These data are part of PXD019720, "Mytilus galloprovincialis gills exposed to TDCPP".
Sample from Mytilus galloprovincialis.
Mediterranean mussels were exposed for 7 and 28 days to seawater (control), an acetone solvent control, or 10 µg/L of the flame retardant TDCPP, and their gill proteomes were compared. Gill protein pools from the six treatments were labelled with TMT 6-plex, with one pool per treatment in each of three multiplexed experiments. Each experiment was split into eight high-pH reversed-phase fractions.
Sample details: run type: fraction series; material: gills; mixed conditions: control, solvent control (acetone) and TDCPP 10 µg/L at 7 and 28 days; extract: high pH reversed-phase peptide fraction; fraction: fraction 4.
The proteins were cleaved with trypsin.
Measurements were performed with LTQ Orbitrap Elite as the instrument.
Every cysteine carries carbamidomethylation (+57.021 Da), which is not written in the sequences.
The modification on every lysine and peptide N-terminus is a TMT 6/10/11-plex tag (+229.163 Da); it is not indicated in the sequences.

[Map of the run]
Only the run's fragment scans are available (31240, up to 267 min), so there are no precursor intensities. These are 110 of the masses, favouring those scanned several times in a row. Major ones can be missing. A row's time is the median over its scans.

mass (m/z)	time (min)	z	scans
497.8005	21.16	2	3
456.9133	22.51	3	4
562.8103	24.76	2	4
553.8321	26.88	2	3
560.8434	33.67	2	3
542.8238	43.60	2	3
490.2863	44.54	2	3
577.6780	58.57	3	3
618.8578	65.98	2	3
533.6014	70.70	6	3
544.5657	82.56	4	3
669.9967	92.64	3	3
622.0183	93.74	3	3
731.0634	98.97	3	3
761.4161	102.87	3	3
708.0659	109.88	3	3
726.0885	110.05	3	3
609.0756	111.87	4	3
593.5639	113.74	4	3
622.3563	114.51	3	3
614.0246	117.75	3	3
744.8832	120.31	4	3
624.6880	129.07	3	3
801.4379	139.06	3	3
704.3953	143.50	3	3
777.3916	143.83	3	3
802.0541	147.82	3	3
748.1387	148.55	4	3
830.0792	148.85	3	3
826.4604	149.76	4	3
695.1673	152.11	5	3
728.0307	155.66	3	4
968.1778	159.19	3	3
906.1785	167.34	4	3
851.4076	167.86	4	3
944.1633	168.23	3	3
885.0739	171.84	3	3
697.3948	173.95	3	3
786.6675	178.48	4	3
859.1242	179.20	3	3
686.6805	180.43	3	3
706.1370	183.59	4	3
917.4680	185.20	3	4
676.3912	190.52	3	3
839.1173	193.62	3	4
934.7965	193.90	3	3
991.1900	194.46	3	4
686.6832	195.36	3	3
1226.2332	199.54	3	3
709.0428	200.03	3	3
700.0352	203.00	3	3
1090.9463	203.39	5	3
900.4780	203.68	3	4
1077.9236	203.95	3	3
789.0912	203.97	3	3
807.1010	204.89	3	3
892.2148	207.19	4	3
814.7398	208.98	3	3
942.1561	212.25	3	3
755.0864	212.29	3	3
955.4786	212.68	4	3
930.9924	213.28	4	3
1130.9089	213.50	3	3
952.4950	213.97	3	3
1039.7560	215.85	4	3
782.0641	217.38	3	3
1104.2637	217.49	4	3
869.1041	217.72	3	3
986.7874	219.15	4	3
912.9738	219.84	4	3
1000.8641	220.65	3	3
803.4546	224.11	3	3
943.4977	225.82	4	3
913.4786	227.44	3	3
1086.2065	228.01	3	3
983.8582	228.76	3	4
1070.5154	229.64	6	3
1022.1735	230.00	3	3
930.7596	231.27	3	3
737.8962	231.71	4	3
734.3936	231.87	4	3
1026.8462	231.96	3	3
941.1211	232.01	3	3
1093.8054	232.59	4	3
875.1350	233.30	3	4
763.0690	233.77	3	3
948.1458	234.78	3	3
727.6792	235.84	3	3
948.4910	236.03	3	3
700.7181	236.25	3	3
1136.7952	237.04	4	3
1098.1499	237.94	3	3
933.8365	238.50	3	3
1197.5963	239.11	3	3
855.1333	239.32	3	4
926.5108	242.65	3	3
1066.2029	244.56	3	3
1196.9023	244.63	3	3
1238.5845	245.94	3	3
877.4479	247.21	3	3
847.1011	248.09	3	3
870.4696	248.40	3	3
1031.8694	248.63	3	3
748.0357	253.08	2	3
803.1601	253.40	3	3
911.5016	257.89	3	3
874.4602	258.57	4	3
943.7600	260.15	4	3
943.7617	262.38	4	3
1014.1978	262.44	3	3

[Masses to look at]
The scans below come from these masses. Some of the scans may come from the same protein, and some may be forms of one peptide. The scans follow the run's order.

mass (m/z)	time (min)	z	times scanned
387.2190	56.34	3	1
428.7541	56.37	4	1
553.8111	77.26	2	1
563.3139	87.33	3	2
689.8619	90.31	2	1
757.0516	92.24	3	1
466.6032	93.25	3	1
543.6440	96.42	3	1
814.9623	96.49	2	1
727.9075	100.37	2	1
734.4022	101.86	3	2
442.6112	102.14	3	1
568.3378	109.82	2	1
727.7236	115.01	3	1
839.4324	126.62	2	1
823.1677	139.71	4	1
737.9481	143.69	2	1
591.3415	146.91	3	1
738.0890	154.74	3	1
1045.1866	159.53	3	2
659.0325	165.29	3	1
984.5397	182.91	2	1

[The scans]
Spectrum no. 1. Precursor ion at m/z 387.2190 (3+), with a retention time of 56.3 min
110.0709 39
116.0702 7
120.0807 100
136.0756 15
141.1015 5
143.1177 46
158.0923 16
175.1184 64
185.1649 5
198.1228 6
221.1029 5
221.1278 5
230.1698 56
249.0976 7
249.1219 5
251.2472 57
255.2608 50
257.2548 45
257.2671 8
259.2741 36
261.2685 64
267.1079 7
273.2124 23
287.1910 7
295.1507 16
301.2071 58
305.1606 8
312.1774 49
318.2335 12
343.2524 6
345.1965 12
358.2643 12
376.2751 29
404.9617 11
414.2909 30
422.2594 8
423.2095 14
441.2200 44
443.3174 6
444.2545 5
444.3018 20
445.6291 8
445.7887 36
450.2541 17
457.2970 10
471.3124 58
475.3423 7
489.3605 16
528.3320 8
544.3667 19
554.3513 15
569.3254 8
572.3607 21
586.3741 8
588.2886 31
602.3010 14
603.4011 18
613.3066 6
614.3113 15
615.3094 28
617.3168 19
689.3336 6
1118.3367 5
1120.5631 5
Best hit: AIGTFEHR
Match confidence: 99%
What each peak is: y1 +R = 175.1184 | y2 +H = 312.1774 | y3 +E = 441.2200 | y4 +F = 588.2886 | y5 +T = 689.3336 | b1 +A = 301.2071 | b2 +I = 414.2909 | b3 +G = 471.3124 | b4 +T = 572.3607 | y1-NH3 = 158.0923 | y2-NH3 = 295.1507 | y3-H2O = 423.2095 | b4-H2O = 554.3513 | a1 = 273.2124 | a3 = 443.3174 | a4 = 544.3667 | int(TF-CO) = 221.1278 | int(EH-H2O) = 249.0976 | int(TF) = 249.1219 | int(EH) = 267.1079 | imm H = 110.0709 | imm F = 120.0807 | whole tag = 230.1698

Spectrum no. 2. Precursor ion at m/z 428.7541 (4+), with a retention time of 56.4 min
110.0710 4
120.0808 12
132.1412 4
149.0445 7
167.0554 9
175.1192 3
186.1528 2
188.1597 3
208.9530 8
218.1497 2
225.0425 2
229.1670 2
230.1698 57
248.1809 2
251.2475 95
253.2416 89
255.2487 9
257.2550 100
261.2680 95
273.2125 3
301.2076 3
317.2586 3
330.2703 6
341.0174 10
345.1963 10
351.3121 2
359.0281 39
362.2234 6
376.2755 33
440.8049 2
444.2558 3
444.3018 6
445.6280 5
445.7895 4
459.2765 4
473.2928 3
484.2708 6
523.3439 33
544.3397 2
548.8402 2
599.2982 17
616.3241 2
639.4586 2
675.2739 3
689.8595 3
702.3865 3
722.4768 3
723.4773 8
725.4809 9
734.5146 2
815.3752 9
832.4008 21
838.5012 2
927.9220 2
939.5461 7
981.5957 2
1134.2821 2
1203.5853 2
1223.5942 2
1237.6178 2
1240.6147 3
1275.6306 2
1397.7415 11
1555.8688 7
Best hit: DRDTDKFK
Match confidence: 99%
What each peak is: y1 +K = 376.2755 | y2 +F = 523.3439 | y3++ +K = 440.8049 | y5++ +TD = 548.8402 | b1 +D = 345.1963 | b3 +RD = 616.3241 | b5 +TD = 832.4008 | b2-NH3 = 484.2708 | b3-NH3 = 599.2982 | b5-NH3 = 815.3752 | imm F = 120.0808 | whole tag = 230.1698

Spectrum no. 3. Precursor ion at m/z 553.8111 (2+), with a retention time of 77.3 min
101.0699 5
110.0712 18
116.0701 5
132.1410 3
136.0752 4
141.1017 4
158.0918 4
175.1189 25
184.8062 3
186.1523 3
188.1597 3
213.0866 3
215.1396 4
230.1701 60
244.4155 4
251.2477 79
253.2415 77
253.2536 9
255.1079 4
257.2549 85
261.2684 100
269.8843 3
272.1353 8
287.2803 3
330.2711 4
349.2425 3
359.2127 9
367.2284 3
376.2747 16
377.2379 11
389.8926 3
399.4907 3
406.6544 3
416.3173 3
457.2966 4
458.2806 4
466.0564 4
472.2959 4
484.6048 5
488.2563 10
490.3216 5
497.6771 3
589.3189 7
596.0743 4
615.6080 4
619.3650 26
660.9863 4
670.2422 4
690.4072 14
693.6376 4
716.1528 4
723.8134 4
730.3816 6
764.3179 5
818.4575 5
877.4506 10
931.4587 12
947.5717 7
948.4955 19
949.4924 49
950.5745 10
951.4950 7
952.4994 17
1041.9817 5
Best hit: FLEAQNR
Match confidence: 90%
What each peak is: y1 +R = 175.1189 | y4 +AQN = 488.2563 | y6 +LE = 730.3816 | b1 +F = 377.2379 | b2 +L = 490.3216 | b3 +E = 619.3650 | b4 +A = 690.4072 | b5 +Q = 818.4575 | y1-NH3 = 158.0918 | y2-NH3 = 272.1353 | a1 = 349.2425 | imm Q = 101.0699 | whole tag = 230.1701

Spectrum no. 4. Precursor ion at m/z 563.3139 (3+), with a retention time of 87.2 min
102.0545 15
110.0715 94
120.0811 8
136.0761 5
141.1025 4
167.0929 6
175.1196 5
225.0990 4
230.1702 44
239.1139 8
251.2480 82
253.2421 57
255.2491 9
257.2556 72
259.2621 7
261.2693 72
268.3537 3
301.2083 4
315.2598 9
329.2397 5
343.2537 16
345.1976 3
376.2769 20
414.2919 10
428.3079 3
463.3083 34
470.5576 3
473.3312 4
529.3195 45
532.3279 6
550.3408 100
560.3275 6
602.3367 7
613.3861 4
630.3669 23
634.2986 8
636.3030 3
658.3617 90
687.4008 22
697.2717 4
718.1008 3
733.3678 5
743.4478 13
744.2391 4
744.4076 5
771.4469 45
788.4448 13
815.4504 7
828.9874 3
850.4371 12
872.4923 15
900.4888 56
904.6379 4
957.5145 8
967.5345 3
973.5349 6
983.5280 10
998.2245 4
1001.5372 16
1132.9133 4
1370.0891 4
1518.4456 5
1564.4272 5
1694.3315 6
Best hit: LADELETHSSK
Match confidence: 99%
What each peak is: y1 +K = 376.2769 | y2 +S = 463.3083 | y3 +S = 550.3408 | y4 +H = 687.4008 | y5 +T = 788.4448 | b1 +L = 343.2537 | b2 +A = 414.2919 | b3 +D = 529.3195 | b4 +E = 658.3617 | b5 +L = 771.4469 | b6 +E = 900.4888 | b7 +T = 1001.5372 | y3-H2O = 532.3279 | b7-H2O = 983.5280 | a1 = 315.2598 | a4 = 630.3669 | a5 = 743.4478 | a6 = 872.4923 | int(HS) = 225.0990 | int(TH) = 239.1139 | imm E = 102.0545 | imm H = 110.0715 | whole tag = 230.1702
Likely also present: VTGDAAAHVLCADR (3+, m/z 562.29): y1 = 175.1196 | b4 = 602.3367 | y5 = 634.2986 | y6 = 733.3678 | b6 = 744.4076 | b7 = 815.4504

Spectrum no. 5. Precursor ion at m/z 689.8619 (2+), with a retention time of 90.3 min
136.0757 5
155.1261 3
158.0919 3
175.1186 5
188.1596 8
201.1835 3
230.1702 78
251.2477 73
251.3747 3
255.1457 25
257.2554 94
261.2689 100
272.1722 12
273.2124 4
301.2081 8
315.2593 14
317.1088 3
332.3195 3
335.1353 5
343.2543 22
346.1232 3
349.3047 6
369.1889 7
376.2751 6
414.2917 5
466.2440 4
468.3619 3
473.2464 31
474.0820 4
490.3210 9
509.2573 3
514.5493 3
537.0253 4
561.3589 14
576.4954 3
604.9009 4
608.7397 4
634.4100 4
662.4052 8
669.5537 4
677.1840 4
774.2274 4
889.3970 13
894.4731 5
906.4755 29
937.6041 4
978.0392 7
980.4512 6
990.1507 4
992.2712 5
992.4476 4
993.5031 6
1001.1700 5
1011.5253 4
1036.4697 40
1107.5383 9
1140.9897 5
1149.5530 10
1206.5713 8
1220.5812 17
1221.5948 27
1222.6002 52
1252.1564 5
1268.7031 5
Best hit: IFATEDSNPR
Match confidence: 99%
What each peak is: y1 +R = 175.1186 | y2 +P = 272.1722 | y4 +SN = 473.2464 | y8 = 889.3970 | y9 +F = 1036.4697 | b1 +I = 343.2543 | b2 +F = 490.3210 | b3 +A = 561.3589 | b4 +T = 662.4052 | b6 +ED = 906.4755 | b7 +S = 993.5031 | b8 +N = 1107.5383 | y1-NH3 = 158.0919 | y2-NH3 = 255.1457 | y3-NH3 = 369.1889 | a1 = 315.2593 | a4 = 634.4100 | int(DSN) = 317.1088 | int(TED) = 346.1232 | whole tag = 230.1702

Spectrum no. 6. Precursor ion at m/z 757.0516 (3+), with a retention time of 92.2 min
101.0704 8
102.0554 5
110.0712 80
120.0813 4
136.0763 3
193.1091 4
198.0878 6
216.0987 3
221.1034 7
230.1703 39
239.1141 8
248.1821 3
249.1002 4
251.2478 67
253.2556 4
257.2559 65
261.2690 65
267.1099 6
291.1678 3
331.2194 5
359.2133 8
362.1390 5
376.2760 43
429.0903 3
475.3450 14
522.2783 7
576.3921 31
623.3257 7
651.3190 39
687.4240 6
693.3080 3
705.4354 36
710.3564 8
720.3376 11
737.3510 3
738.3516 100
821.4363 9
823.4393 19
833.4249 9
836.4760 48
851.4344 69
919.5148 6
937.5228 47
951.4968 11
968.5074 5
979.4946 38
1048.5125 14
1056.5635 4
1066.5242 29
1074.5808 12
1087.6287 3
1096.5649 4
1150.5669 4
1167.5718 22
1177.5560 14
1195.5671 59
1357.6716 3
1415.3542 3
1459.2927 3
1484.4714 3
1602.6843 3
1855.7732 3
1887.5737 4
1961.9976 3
Best hit: EYESIQSEHTMETVK
Match confidence: 99%
What each peak is: y1 +K = 376.2760 | y2 +V = 475.3450 | y3 +T = 576.3921 | y4 +E = 705.4354 | y5 +M = 836.4760 | y6 +T = 937.5228 | y7 +H = 1074.5808 | b1 +E = 359.2133 | b2 +Y = 522.2783 | b3 +E = 651.3190 | b4 +S = 738.3516 | b5 +I = 851.4344 | b6 +Q = 979.4946 | b7 +S = 1066.5242 | b8 +E = 1195.5671 | y4-H2O = 687.4240 | y6-H2O = 919.5148 | y7-H2O = 1056.5635 | b4-H2O = 720.3376 | b5-H2O = 833.4249 | b7-H2O = 1048.5125 | b8-H2O = 1177.5560 | a1 = 331.2194 | a3 = 623.3257 | a4 = 710.3564 | a5 = 823.4393 | a6 = 951.4968 | a8 = 1167.5718 | int(QS-H2O) = 198.0878 | int(QS) = 216.0987 | int(HT-H2O) = 221.1034 | int(HT) = 239.1141 | int(EH-H2O) = 249.1002 | int(EH) = 267.1099 | int(TME) = 362.1390 | imm Q = 101.0704 | imm E = 102.0554 | imm H = 110.0712 | imm Y = 136.0763 | whole tag = 230.1703

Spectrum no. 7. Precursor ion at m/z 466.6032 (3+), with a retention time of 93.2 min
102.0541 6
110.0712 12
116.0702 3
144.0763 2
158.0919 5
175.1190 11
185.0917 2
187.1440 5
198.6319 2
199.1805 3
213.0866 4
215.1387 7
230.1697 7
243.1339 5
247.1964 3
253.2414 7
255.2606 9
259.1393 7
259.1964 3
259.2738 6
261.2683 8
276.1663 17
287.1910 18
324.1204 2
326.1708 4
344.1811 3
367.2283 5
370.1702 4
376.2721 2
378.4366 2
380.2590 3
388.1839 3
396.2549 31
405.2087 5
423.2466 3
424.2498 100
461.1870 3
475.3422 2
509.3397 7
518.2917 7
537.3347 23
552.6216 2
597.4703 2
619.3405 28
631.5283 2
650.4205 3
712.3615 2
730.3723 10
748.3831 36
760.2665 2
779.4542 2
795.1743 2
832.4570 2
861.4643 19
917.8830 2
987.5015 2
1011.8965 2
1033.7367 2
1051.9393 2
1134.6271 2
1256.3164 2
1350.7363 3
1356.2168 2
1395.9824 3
Best hit: GHLLETLETR
Match confidence: 99%
What each peak is: y1 +R = 175.1190 | y2 +T = 276.1663 | y3 +E = 405.2087 | y4 +L = 518.2917 | y5 +T = 619.3405 | y6 +E = 748.3831 | y7 +L = 861.4643 | b1 +G = 287.1910 | b2 +H = 424.2498 | b3 +L = 537.3347 | b4 +L = 650.4205 | b5 +E = 779.4542 | y1-NH3 = 158.0919 | y2-NH3 = 259.1393 | y3-NH3 = 388.1839 | y6-H2O = 730.3723 | a1 = 259.1964 | a2 = 396.2549 | a3 = 509.3397 | int(TL-CO) = 187.1440 | int(TL) = 215.1387 | int(LE) = 243.1339 | int(LET-H2O) = 326.1708 | int(LET) = 344.1811 | imm E = 102.0541 | imm H = 110.0712 | whole tag = 230.1697

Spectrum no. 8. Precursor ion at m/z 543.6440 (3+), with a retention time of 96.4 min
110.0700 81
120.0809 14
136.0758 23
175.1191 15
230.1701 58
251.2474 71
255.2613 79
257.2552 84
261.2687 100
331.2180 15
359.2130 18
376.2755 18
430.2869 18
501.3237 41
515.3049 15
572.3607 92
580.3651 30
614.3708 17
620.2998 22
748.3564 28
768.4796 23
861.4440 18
Best hit: TVAAPVLQTSEAGR
Match confidence: 99%
What each peak is: y1 +R = 175.1191 | y6 = 620.2998 | y7 +Q = 748.3564 | y8 +L = 861.4440 | b1 +T = 331.2180 | b2 +V = 430.2869 | b3 +A = 501.3237 | b4 +A = 572.3607 | b6 +PV = 768.4796 | whole tag = 230.1701

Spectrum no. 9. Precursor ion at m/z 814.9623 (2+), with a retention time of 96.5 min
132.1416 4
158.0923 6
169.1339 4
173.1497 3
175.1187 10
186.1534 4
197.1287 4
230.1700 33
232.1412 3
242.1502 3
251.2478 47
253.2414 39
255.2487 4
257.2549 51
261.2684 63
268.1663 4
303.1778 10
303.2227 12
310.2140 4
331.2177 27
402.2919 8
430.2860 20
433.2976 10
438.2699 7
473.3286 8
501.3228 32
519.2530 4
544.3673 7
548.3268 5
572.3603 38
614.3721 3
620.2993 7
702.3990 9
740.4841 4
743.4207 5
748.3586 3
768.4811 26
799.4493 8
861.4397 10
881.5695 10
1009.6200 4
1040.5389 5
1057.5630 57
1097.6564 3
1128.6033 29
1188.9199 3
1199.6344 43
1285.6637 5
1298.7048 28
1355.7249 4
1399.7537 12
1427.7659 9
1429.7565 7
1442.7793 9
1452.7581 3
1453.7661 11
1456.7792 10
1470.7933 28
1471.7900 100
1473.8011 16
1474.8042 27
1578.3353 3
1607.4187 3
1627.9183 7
The same neutral mass as scan 8, at another charge and at about the same time. Recurring here: scan 8's b2, b3, b4, b6, y1, y6, y7 and y8.
Best hit: TVAAPVLQTSEAGR
Match confidence: 99%
What each peak is: y1 +R = 175.1187 | y2 +G = 232.1412 | y3 +A = 303.1778 | y5 +SE = 519.2530 | y6 +T = 620.2993 | y7 +Q = 748.3586 | y8 +L = 861.4397 | y10 +PV = 1057.5630 | y11 +A = 1128.6033 | y12 +A = 1199.6344 | y13 +V = 1298.7048 | b1 +T = 331.2177 | b2 +V = 430.2860 | b3 +A = 501.3228 | b4 +A = 572.3603 | b6 +PV = 768.4811 | b7 +L = 881.5695 | b8 +Q = 1009.6200 | y1-NH3 = 158.0923 | y10-NH3 = 1040.5389 | a1 = 303.2227 | a2 = 402.2919 | a3 = 473.3286 | a4 = 544.3673 | a6 = 740.4841 | int(PV-CO) = 169.1339 | int(PV) = 197.1287 | int(LQ) = 242.1502 | int(APV) = 268.1663 | int(PVL) = 310.2140 | int(PVLQ) = 438.2699 | whole tag = 230.1700

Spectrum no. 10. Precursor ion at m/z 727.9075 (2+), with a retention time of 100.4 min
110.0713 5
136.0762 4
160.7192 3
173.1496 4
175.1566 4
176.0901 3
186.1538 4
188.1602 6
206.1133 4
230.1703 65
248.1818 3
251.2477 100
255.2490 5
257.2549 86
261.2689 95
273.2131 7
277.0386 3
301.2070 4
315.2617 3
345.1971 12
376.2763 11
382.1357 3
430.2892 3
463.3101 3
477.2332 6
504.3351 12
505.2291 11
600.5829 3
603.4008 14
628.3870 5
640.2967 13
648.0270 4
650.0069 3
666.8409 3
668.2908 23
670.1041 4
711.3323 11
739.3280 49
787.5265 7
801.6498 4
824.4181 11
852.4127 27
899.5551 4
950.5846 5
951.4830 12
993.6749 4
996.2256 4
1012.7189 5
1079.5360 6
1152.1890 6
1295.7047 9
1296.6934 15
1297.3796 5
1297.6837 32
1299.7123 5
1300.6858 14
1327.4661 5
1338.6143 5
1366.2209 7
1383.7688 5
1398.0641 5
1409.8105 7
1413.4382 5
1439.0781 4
Best hit: DCYAIVQK
Match confidence: 99%
What each peak is: y1 +K = 376.2763 | y2 +Q = 504.3351 | y3 +V = 603.4008 | y5 +AI = 787.5265 | y6 +Y = 950.5846 | b1 +D = 345.1971 | b2 +C = 505.2291 | b3 +Y = 668.2908 | b4 +A = 739.3280 | b5 +I = 852.4127 | b6 +V = 951.4830 | b7 +Q = 1079.5360 | a2 = 477.2332 | a3 = 640.2967 | a4 = 711.3323 | a5 = 824.4181 | imm Y = 136.0762 | whole tag = 230.1703

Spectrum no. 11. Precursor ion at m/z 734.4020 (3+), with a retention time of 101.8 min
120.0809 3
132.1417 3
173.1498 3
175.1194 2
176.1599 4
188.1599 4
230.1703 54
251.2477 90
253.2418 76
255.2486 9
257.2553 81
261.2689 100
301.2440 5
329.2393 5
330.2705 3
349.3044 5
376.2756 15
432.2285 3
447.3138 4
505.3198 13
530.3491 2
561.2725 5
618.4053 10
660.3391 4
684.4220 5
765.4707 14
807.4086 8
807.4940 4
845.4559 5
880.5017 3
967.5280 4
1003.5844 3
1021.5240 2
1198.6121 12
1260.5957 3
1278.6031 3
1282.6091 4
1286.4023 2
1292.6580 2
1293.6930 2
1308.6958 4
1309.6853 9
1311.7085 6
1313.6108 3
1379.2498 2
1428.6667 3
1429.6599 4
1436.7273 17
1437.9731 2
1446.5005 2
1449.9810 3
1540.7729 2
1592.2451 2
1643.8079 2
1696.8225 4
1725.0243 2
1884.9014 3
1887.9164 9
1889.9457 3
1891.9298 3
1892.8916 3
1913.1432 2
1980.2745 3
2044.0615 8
Best hit: VSKDDSGSSDFIEK
Match confidence: 99%
What each peak is: y1 +K = 376.2756 | y2 +E = 505.3198 | y3 +I = 618.4053 | y4 +F = 765.4707 | y5 +D = 880.5017 | y6 +S = 967.5280 | y9 +SGS = 1198.6121 | y11 +DD = 1428.6667 | b1 +V = 329.2393 | b5 = 1003.5844 | b10 = 1436.7273 | a1 = 301.2440 | imm F = 120.0809 | whole tag = 230.1703 | y11 isotope = 1429.6599
Likely also present: SDEVFVNAK (2+, m/z 733.92): b2 = 432.2285 | y2 = 447.3138 | b3 = 561.2725 | b4 = 660.3391 | b5 = 807.4086 | y5 = 807.4940

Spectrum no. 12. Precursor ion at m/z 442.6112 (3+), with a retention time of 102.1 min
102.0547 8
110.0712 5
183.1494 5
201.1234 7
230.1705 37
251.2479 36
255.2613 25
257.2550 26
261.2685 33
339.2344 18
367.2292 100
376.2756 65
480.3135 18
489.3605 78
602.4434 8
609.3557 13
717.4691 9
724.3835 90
Best hit: HIEDILK
Match confidence: 95%
What each peak is: y1 +K = 376.2756 | y2 +L = 489.3605 | y3 +I = 602.4434 | y4 +D = 717.4691 | b1 +H = 367.2292 | b2 +I = 480.3135 | b3 +E = 609.3557 | b4 +D = 724.3835 | a1 = 339.2344 | imm E = 102.0547 | imm H = 110.0712 | whole tag = 230.1705

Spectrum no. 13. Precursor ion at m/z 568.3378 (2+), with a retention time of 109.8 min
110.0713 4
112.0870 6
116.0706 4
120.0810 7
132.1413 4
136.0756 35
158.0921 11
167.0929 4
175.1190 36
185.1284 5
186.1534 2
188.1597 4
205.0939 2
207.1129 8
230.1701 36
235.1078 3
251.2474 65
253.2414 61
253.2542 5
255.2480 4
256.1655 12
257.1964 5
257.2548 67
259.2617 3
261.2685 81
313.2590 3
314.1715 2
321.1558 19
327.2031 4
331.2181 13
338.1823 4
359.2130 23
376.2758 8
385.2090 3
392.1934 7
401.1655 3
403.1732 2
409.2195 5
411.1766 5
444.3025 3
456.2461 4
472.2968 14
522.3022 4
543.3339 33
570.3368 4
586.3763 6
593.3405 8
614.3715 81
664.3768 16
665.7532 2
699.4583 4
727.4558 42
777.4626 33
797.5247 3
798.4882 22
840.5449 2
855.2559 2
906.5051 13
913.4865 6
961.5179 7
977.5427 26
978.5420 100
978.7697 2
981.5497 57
Best hit: ELAALAYR
Match confidence: 99%
What each peak is: y1 +R = 175.1190 | y2 +Y = 338.1823 | y3 +A = 409.2195 | y4 +L = 522.3022 | y5 +A = 593.3405 | y6 +A = 664.3768 | y7 +L = 777.4626 | b1 +E = 359.2130 | b2 +L = 472.2968 | b3 +A = 543.3339 | b4 +A = 614.3715 | b5 +L = 727.4558 | b6 +A = 798.4882 | y1-NH3 = 158.0921 | y2-NH3 = 321.1558 | y3-NH3 = 392.1934 | a1 = 331.2181 | a2 = 444.3025 | a4 = 586.3763 | a5 = 699.4583 | int(LAA) = 256.1655 | int(AALA) = 327.2031 | imm R-NH3 = 112.0870 | imm Y = 136.0756 | whole tag = 230.1701

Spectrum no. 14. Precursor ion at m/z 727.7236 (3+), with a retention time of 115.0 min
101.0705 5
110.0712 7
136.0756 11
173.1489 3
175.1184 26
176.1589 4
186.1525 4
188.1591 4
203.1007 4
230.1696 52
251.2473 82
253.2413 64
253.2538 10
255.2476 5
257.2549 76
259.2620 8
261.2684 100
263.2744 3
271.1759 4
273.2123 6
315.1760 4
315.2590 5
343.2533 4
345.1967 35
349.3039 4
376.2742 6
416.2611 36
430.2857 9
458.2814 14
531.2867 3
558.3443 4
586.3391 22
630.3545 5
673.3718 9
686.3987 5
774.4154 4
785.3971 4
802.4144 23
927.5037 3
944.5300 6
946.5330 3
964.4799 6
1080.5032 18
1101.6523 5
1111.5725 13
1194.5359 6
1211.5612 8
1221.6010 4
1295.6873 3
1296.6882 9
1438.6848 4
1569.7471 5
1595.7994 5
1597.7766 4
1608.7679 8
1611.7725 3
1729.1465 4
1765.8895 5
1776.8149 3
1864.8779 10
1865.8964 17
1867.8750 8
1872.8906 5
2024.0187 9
Best hit: DIQSEYDNKVDQLR
Match confidence: 99%
What each peak is: y1 +R = 175.1184 | y3 +QL = 416.2611 | y4 +D = 531.2867 | y5 +V = 630.3545 | y7 +NK = 1101.6523 | y11 = 1595.7994 | b1 +D = 345.1967 | b2 +I = 458.2814 | b3 +Q = 586.3391 | b4 +S = 673.3718 | b5 +E = 802.4144 | b7 +YD = 1080.5032 | b8 +N = 1194.5359 | b11 +KVD = 1765.8895 | y2-NH3 = 271.1759 | a2 = 430.2857 | a3 = 558.3443 | a5 = 774.4154 | int(DNKV) = 686.3987 | imm Q = 101.0705 | imm Y = 136.0756 | whole tag = 230.1696

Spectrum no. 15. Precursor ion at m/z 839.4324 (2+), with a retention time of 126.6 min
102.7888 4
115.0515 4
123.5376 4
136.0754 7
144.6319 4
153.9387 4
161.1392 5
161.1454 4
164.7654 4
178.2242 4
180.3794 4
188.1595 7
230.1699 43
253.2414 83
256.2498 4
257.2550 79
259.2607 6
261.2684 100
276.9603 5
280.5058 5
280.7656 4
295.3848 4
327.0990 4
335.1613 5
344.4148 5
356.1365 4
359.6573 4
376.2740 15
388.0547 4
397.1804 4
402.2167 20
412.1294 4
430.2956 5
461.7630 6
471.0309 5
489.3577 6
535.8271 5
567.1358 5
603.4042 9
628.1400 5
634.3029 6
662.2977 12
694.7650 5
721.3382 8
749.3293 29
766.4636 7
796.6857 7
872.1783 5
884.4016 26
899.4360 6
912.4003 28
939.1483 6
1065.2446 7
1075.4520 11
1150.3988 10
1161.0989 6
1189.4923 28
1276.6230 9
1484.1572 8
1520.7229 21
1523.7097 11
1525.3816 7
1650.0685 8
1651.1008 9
Best hit: GDMESYYNLK
Match confidence: 99%
What each peak is: y1 +K = 376.2740 | y2 +L = 489.3577 | y3 +N = 603.4042 | y4 +Y = 766.4636 | b2 +GD = 402.2167 | b4 +ME = 662.2977 | b5 +S = 749.3293 | b6 +Y = 912.4003 | b7 +Y = 1075.4520 | b8 +N = 1189.4923 | a4 = 634.3029 | a5 = 721.3382 | a6 = 884.4016 | imm Y = 136.0754 | whole tag = 230.1699

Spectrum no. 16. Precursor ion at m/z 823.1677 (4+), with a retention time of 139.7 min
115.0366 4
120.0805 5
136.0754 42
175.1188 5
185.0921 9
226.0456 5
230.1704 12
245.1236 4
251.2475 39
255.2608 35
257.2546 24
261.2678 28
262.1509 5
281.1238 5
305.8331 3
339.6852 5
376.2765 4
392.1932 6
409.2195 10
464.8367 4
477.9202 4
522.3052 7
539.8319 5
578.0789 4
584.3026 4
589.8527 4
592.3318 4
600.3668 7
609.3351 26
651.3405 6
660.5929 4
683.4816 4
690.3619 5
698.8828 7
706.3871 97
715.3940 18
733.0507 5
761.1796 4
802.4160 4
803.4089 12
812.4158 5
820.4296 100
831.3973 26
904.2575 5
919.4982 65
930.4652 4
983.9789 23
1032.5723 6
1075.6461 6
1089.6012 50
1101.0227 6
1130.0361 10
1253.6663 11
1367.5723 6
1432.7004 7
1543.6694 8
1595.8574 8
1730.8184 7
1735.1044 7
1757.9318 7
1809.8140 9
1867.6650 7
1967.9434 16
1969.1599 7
Best hit: RVDDNKNYGDESDAYGLVNPSIFSR
Match confidence: 99%
What each peak is: y1 +R = 175.1188 | y2 +S = 262.1509 | y3 +F = 409.2195 | y4 +I = 522.3052 | y5 +S = 609.3351 | y6 +P = 706.3871 | y7 +N = 820.4296 | y8 +V = 919.4982 | y10 +GL = 1089.6012 | b3 +RVD = 600.3668 | b4 +D = 715.3940 | b13++ = 983.9789 | b15++ +AY = 1101.0227 | y2-NH3 = 245.1236 | y3-NH3 = 392.1932 | y7-H2O = 802.4160 | y7-NH3 = 803.4089 | y17-NH3 = 1809.8140 | b5-NH3 = 812.4158 | b22-NH3++ = 1432.7004 | int(PS) = 185.0921 | imm F = 120.0805 | imm Y = 136.0754 | whole tag = 230.1704

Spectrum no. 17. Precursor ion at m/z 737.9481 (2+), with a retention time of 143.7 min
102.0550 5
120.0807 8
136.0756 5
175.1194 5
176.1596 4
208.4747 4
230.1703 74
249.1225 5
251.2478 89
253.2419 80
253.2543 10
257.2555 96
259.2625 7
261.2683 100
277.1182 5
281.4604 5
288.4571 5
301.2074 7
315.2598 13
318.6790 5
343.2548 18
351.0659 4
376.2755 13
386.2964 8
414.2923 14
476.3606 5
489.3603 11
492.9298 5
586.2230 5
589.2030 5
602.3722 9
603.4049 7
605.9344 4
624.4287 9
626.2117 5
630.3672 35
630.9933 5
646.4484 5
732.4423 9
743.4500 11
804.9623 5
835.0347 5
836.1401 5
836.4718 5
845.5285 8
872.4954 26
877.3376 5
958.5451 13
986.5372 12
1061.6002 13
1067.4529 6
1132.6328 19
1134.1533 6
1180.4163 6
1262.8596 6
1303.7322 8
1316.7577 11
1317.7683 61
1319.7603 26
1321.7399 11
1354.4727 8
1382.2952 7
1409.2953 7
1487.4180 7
Best hit: LASELENLK
Match confidence: 99%
What each peak is: y1 +K = 376.2755 | y2 +L = 489.3603 | y3 +N = 603.4049 | y4 +E = 732.4423 | y5 +L = 845.5285 | y7 +SE = 1061.6002 | y8 +A = 1132.6328 | b1 +L = 343.2548 | b2 +A = 414.2923 | b4 +SE = 630.3672 | b5 +L = 743.4500 | b6 +E = 872.4954 | b7 +N = 986.5372 | a1 = 315.2598 | a2 = 386.2964 | a4 = 602.3722 | a7 = 958.5451 | imm E = 102.0550 | whole tag = 230.1703

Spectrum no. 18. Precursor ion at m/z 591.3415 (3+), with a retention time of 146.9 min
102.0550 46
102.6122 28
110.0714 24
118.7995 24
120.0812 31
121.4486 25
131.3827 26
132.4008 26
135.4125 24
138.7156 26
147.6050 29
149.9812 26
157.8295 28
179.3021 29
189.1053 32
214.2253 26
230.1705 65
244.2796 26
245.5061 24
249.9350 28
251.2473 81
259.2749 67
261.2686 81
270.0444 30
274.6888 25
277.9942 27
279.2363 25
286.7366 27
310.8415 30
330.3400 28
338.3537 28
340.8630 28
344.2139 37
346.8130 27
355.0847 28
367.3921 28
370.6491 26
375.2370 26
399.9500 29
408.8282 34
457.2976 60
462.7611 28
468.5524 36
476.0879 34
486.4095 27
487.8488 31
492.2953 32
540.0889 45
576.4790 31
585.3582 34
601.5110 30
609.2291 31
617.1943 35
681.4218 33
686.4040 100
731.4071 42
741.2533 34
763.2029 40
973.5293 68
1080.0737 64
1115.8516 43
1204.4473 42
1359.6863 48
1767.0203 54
Best hit: NLQTLELEQVVTR
Match confidence: 99%
What each peak is: y3 +VTR = 375.2370 | y6 +EQV = 731.4071 | y8 +EL = 973.5293 | b1 +N = 344.2139 | b2 +L = 457.2976 | b3 +Q = 585.3582 | b4 +T = 686.4040 | imm E = 102.0550 | whole tag = 230.1705

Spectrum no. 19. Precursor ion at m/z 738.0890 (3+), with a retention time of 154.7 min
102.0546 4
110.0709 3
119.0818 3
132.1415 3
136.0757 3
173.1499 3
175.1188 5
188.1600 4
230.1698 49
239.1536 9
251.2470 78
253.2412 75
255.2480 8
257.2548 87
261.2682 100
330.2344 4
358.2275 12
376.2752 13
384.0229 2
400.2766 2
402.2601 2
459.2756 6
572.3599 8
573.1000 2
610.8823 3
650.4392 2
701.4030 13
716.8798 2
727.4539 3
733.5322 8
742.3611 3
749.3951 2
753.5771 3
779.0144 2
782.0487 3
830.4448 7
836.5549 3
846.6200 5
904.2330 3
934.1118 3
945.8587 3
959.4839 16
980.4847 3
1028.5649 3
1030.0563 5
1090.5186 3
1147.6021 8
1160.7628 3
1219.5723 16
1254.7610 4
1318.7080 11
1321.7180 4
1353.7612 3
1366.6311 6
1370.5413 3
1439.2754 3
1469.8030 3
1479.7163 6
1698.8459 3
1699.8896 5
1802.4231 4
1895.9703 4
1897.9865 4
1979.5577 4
Best hit: QTLEEEMEFLKK
Match confidence: 99%
What each peak is: y1 +K = 376.2752 | y2 +K = 733.5322 | y3 +L = 846.6200 | b1 +Q = 358.2275 | b2 +T = 459.2756 | b3 +L = 572.3599 | b4 +E = 701.4030 | b5 +E = 830.4448 | b6 +E = 959.4839 | b7 +M = 1090.5186 | b8 +E = 1219.5723 | b9 +F = 1366.6311 | b10 +L = 1479.7163 | a1 = 330.2344 | imm E = 102.0546 | whole tag = 230.1698

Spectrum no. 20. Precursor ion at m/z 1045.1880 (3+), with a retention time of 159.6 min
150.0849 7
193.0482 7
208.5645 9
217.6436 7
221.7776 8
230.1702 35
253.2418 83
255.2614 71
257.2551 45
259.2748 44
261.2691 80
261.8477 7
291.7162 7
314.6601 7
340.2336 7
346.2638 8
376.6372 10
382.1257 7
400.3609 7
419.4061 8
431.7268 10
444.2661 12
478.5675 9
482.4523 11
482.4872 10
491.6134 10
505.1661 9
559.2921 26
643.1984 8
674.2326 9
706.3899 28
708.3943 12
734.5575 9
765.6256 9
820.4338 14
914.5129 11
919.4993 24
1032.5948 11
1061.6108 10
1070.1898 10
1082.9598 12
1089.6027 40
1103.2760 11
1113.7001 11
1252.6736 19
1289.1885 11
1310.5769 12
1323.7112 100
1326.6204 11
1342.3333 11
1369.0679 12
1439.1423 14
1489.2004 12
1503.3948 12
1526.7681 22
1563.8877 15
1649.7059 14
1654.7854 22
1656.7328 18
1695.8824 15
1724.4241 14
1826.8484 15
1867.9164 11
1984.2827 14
Compared with scan 16, the neutral mass is about 156.10 Da lighter. Shared peaks include scan 16's y6, y7, y8 and y10. Moved by the same mass: scan 16's b3 to 444.2661 (b2 here), b4 to 559.2921 (b3 here).
Best hit: VDDNKNYGDESDAYGLVNPSIFSR
Match confidence: 90%
What each peak is: y6 = 706.3899 | y7 +N = 820.4338 | y8 +V = 919.4993 | y9 +L = 1032.5948 | y10 +G = 1089.6027 | y11 +Y = 1252.6736 | y12 +A = 1323.7112 | y15 +ESD = 1654.7854 | y17 +GD = 1826.8484 | b2 +VD = 444.2661 | b3 +D = 559.2921 | whole tag = 230.1702

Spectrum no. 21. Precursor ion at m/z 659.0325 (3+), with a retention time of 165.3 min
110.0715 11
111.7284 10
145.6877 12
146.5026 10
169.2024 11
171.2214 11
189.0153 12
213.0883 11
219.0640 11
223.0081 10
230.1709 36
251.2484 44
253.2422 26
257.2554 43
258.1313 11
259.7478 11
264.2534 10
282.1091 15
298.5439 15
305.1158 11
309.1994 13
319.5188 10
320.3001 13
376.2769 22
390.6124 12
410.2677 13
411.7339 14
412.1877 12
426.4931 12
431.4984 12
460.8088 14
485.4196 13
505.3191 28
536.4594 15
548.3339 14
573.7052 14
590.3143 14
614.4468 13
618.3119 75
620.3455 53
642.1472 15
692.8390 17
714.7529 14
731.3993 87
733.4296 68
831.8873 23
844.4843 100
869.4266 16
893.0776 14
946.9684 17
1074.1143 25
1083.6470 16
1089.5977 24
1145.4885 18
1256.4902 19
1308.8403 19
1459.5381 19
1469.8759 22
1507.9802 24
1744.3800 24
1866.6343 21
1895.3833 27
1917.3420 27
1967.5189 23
Best hit: VCELLPDSVIDEK
Match confidence: 99%
What each peak is: y1 +K = 376.2769 | y2 +E = 505.3191 | y3 +D = 620.3455 | y4 +I = 733.4296 | b3 +VCE = 618.3119 | b4 +L = 731.3993 | b5 +L = 844.4843 | a3 = 590.3143 | whole tag = 230.1709

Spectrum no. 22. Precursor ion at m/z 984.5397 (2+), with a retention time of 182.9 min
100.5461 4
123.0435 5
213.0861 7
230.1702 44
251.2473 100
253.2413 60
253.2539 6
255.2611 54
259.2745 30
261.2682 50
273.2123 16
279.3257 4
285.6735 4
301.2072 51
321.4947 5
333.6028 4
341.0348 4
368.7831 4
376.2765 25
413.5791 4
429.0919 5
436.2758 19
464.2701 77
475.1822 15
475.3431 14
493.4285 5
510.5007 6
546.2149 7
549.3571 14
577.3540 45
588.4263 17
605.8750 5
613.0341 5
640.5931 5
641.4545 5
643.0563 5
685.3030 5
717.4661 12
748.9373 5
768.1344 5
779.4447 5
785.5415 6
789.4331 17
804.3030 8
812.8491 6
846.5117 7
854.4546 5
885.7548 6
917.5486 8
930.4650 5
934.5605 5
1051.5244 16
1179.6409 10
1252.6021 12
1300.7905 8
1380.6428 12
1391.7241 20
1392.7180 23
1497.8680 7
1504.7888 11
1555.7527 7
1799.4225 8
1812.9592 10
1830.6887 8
Best hit: AYLPDFDAEELVK
Match confidence: 99%
What each peak is: y1 +K = 376.2765 | y2 +V = 475.3431 | y3 +L = 588.4263 | y4 +E = 717.4661 | y5 +E = 846.5117 | y6 +A = 917.5486 | y8 +FD = 1179.6409 | y10 +PD = 1391.7241 | b1 +A = 301.2072 | b2 +Y = 464.2701 | b3 +L = 577.3540 | b5 +PD = 789.4331 | b7 +FD = 1051.5244 | b10 +AEE = 1380.6428 | a1 = 273.2123 | a2 = 436.2758 | a3 = 549.3571 | int(PDFD) = 475.1822 | int(PDFDA) = 546.2149 | whole tag = 230.1702 | y10 isotope = 1392.7180

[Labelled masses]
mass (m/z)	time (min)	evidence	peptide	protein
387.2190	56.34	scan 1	AIGTFEHR	Thioredoxin domain-containing protein (A0A8B6HM16)
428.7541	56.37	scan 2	DRDTDKFK	Eukaryotic translation initiation factor 4H (A0A8B6C3A0)
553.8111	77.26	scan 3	FLEAQNR	Neurofilament medium polypeptide (Neurofilament 3) (A0A8B6BJC2)
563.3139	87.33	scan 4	LADELETHSSK	Prolyl 4-hydroxylase (A0A8B6BN60)
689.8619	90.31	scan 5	IFATEDSNPR	Uncharacterized protein (A0A8B6D982)
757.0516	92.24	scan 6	EYESIQSEHTMETVK	Neurofilament medium polypeptide (Neurofilament 3) (A0A8B6BJC2)
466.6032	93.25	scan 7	GHLLETLETR	Uncharacterized protein (A0A8B6D982)
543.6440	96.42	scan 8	TVAAPVLQTSEAGR	Eukaryotic translation initiation factor 4H (A0A8B6C3A0)
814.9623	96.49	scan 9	TVAAPVLQTSEAGR	Eukaryotic translation initiation factor 4H (A0A8B6C3A0)
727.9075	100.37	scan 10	DCYAIVQK	Importin N-terminal domain-containing protein (A0A8B6EVV6)
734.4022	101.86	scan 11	VSKDDSGSSDFIEK	Sorting nexin-2 (A0A8B6DEG7)
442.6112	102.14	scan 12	HIEDILK	Prolyl 4-hydroxylase (A0A8B6BN60)
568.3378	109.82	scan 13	ELAALAYR	Neurofilament medium polypeptide (Neurofilament 3) (A0A8B6BJC2)
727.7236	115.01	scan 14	DIQSEYDNKVDQLR	Neurofilament medium polypeptide (Neurofilament 3) (A0A8B6BJC2)
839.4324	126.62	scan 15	GDMESYYNLK	Neurofilament medium polypeptide (Neurofilament 3) (A0A8B6BJC2)
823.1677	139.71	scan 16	RVDDNKNYGDESDAYGLVNPSIFSR	Uncharacterized protein (A0A8B6CF55)
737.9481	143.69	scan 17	LASELENLK	Neurofilament medium polypeptide (Neurofilament 3) (A0A8B6BJC2)
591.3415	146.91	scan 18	NLQTLELEQVVTR	Ras GTPase-activating-like protein IQGAP1 (A0A8B6EJ05)
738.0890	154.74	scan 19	QTLEEEMEFLKK	Neurofilament medium polypeptide (Neurofilament 3) (A0A8B6BJC2)
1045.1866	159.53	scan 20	VDDNKNYGDESDAYGLVNPSIFSR	Uncharacterized protein (A0A8B6CF55)
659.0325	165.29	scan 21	VCELLPDSVIDEK	Importin N-terminal domain-containing protein (A0A8B6EVV6)
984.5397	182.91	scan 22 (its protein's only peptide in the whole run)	AYLPDFDAEELVK	Branched-chain-amino-acid aminotransferase (A0A8B6BGF5) (rests on one peptide)

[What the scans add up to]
- Scans 2, 8 and 9: 2 peptides of Eukaryotic translation initiation factor 4H (MGAL_10B006595, A0A8B6C3A0). These scans cover residues 92-99 and 256-269 of its 302 residues.
- Scans 3, 6, 13, 14, 15, 17 and 19: 7 peptides of Neurofilament medium polypeptide (Neurofilament 3) (MGAL_10B066059, A0A8B6BJC2). These scans cover residues 127-133, 135-143, 274-285, 293-300, 320-343 and 399-413 of its 706 residues.
- Scans 4 and 12: 2 peptides of Prolyl 4-hydroxylase (MGAL_10B047897, A0A8B6BN60). These scans cover residues 59-69 and 98-104 of its 906 residues.
- Scans 5 and 7: 2 peptides of Uncharacterized protein (MGAL_10B071818, A0A8B6D982). These scans cover residues 135-144 and 514-523 of its 580 residues.
- Scans 10 and 21: 2 peptides of Importin N-terminal domain-containing protein (MGAL_10B008018, A0A8B6EVV6). These scans cover residues 551-563 and 658-665 of its 993 residues.
- Scans 16 and 20: 2 peptides of Uncharacterized protein (MGAL_10B054782, A0A8B6CF55). These scans cover residues 447-471 of its 717 residues.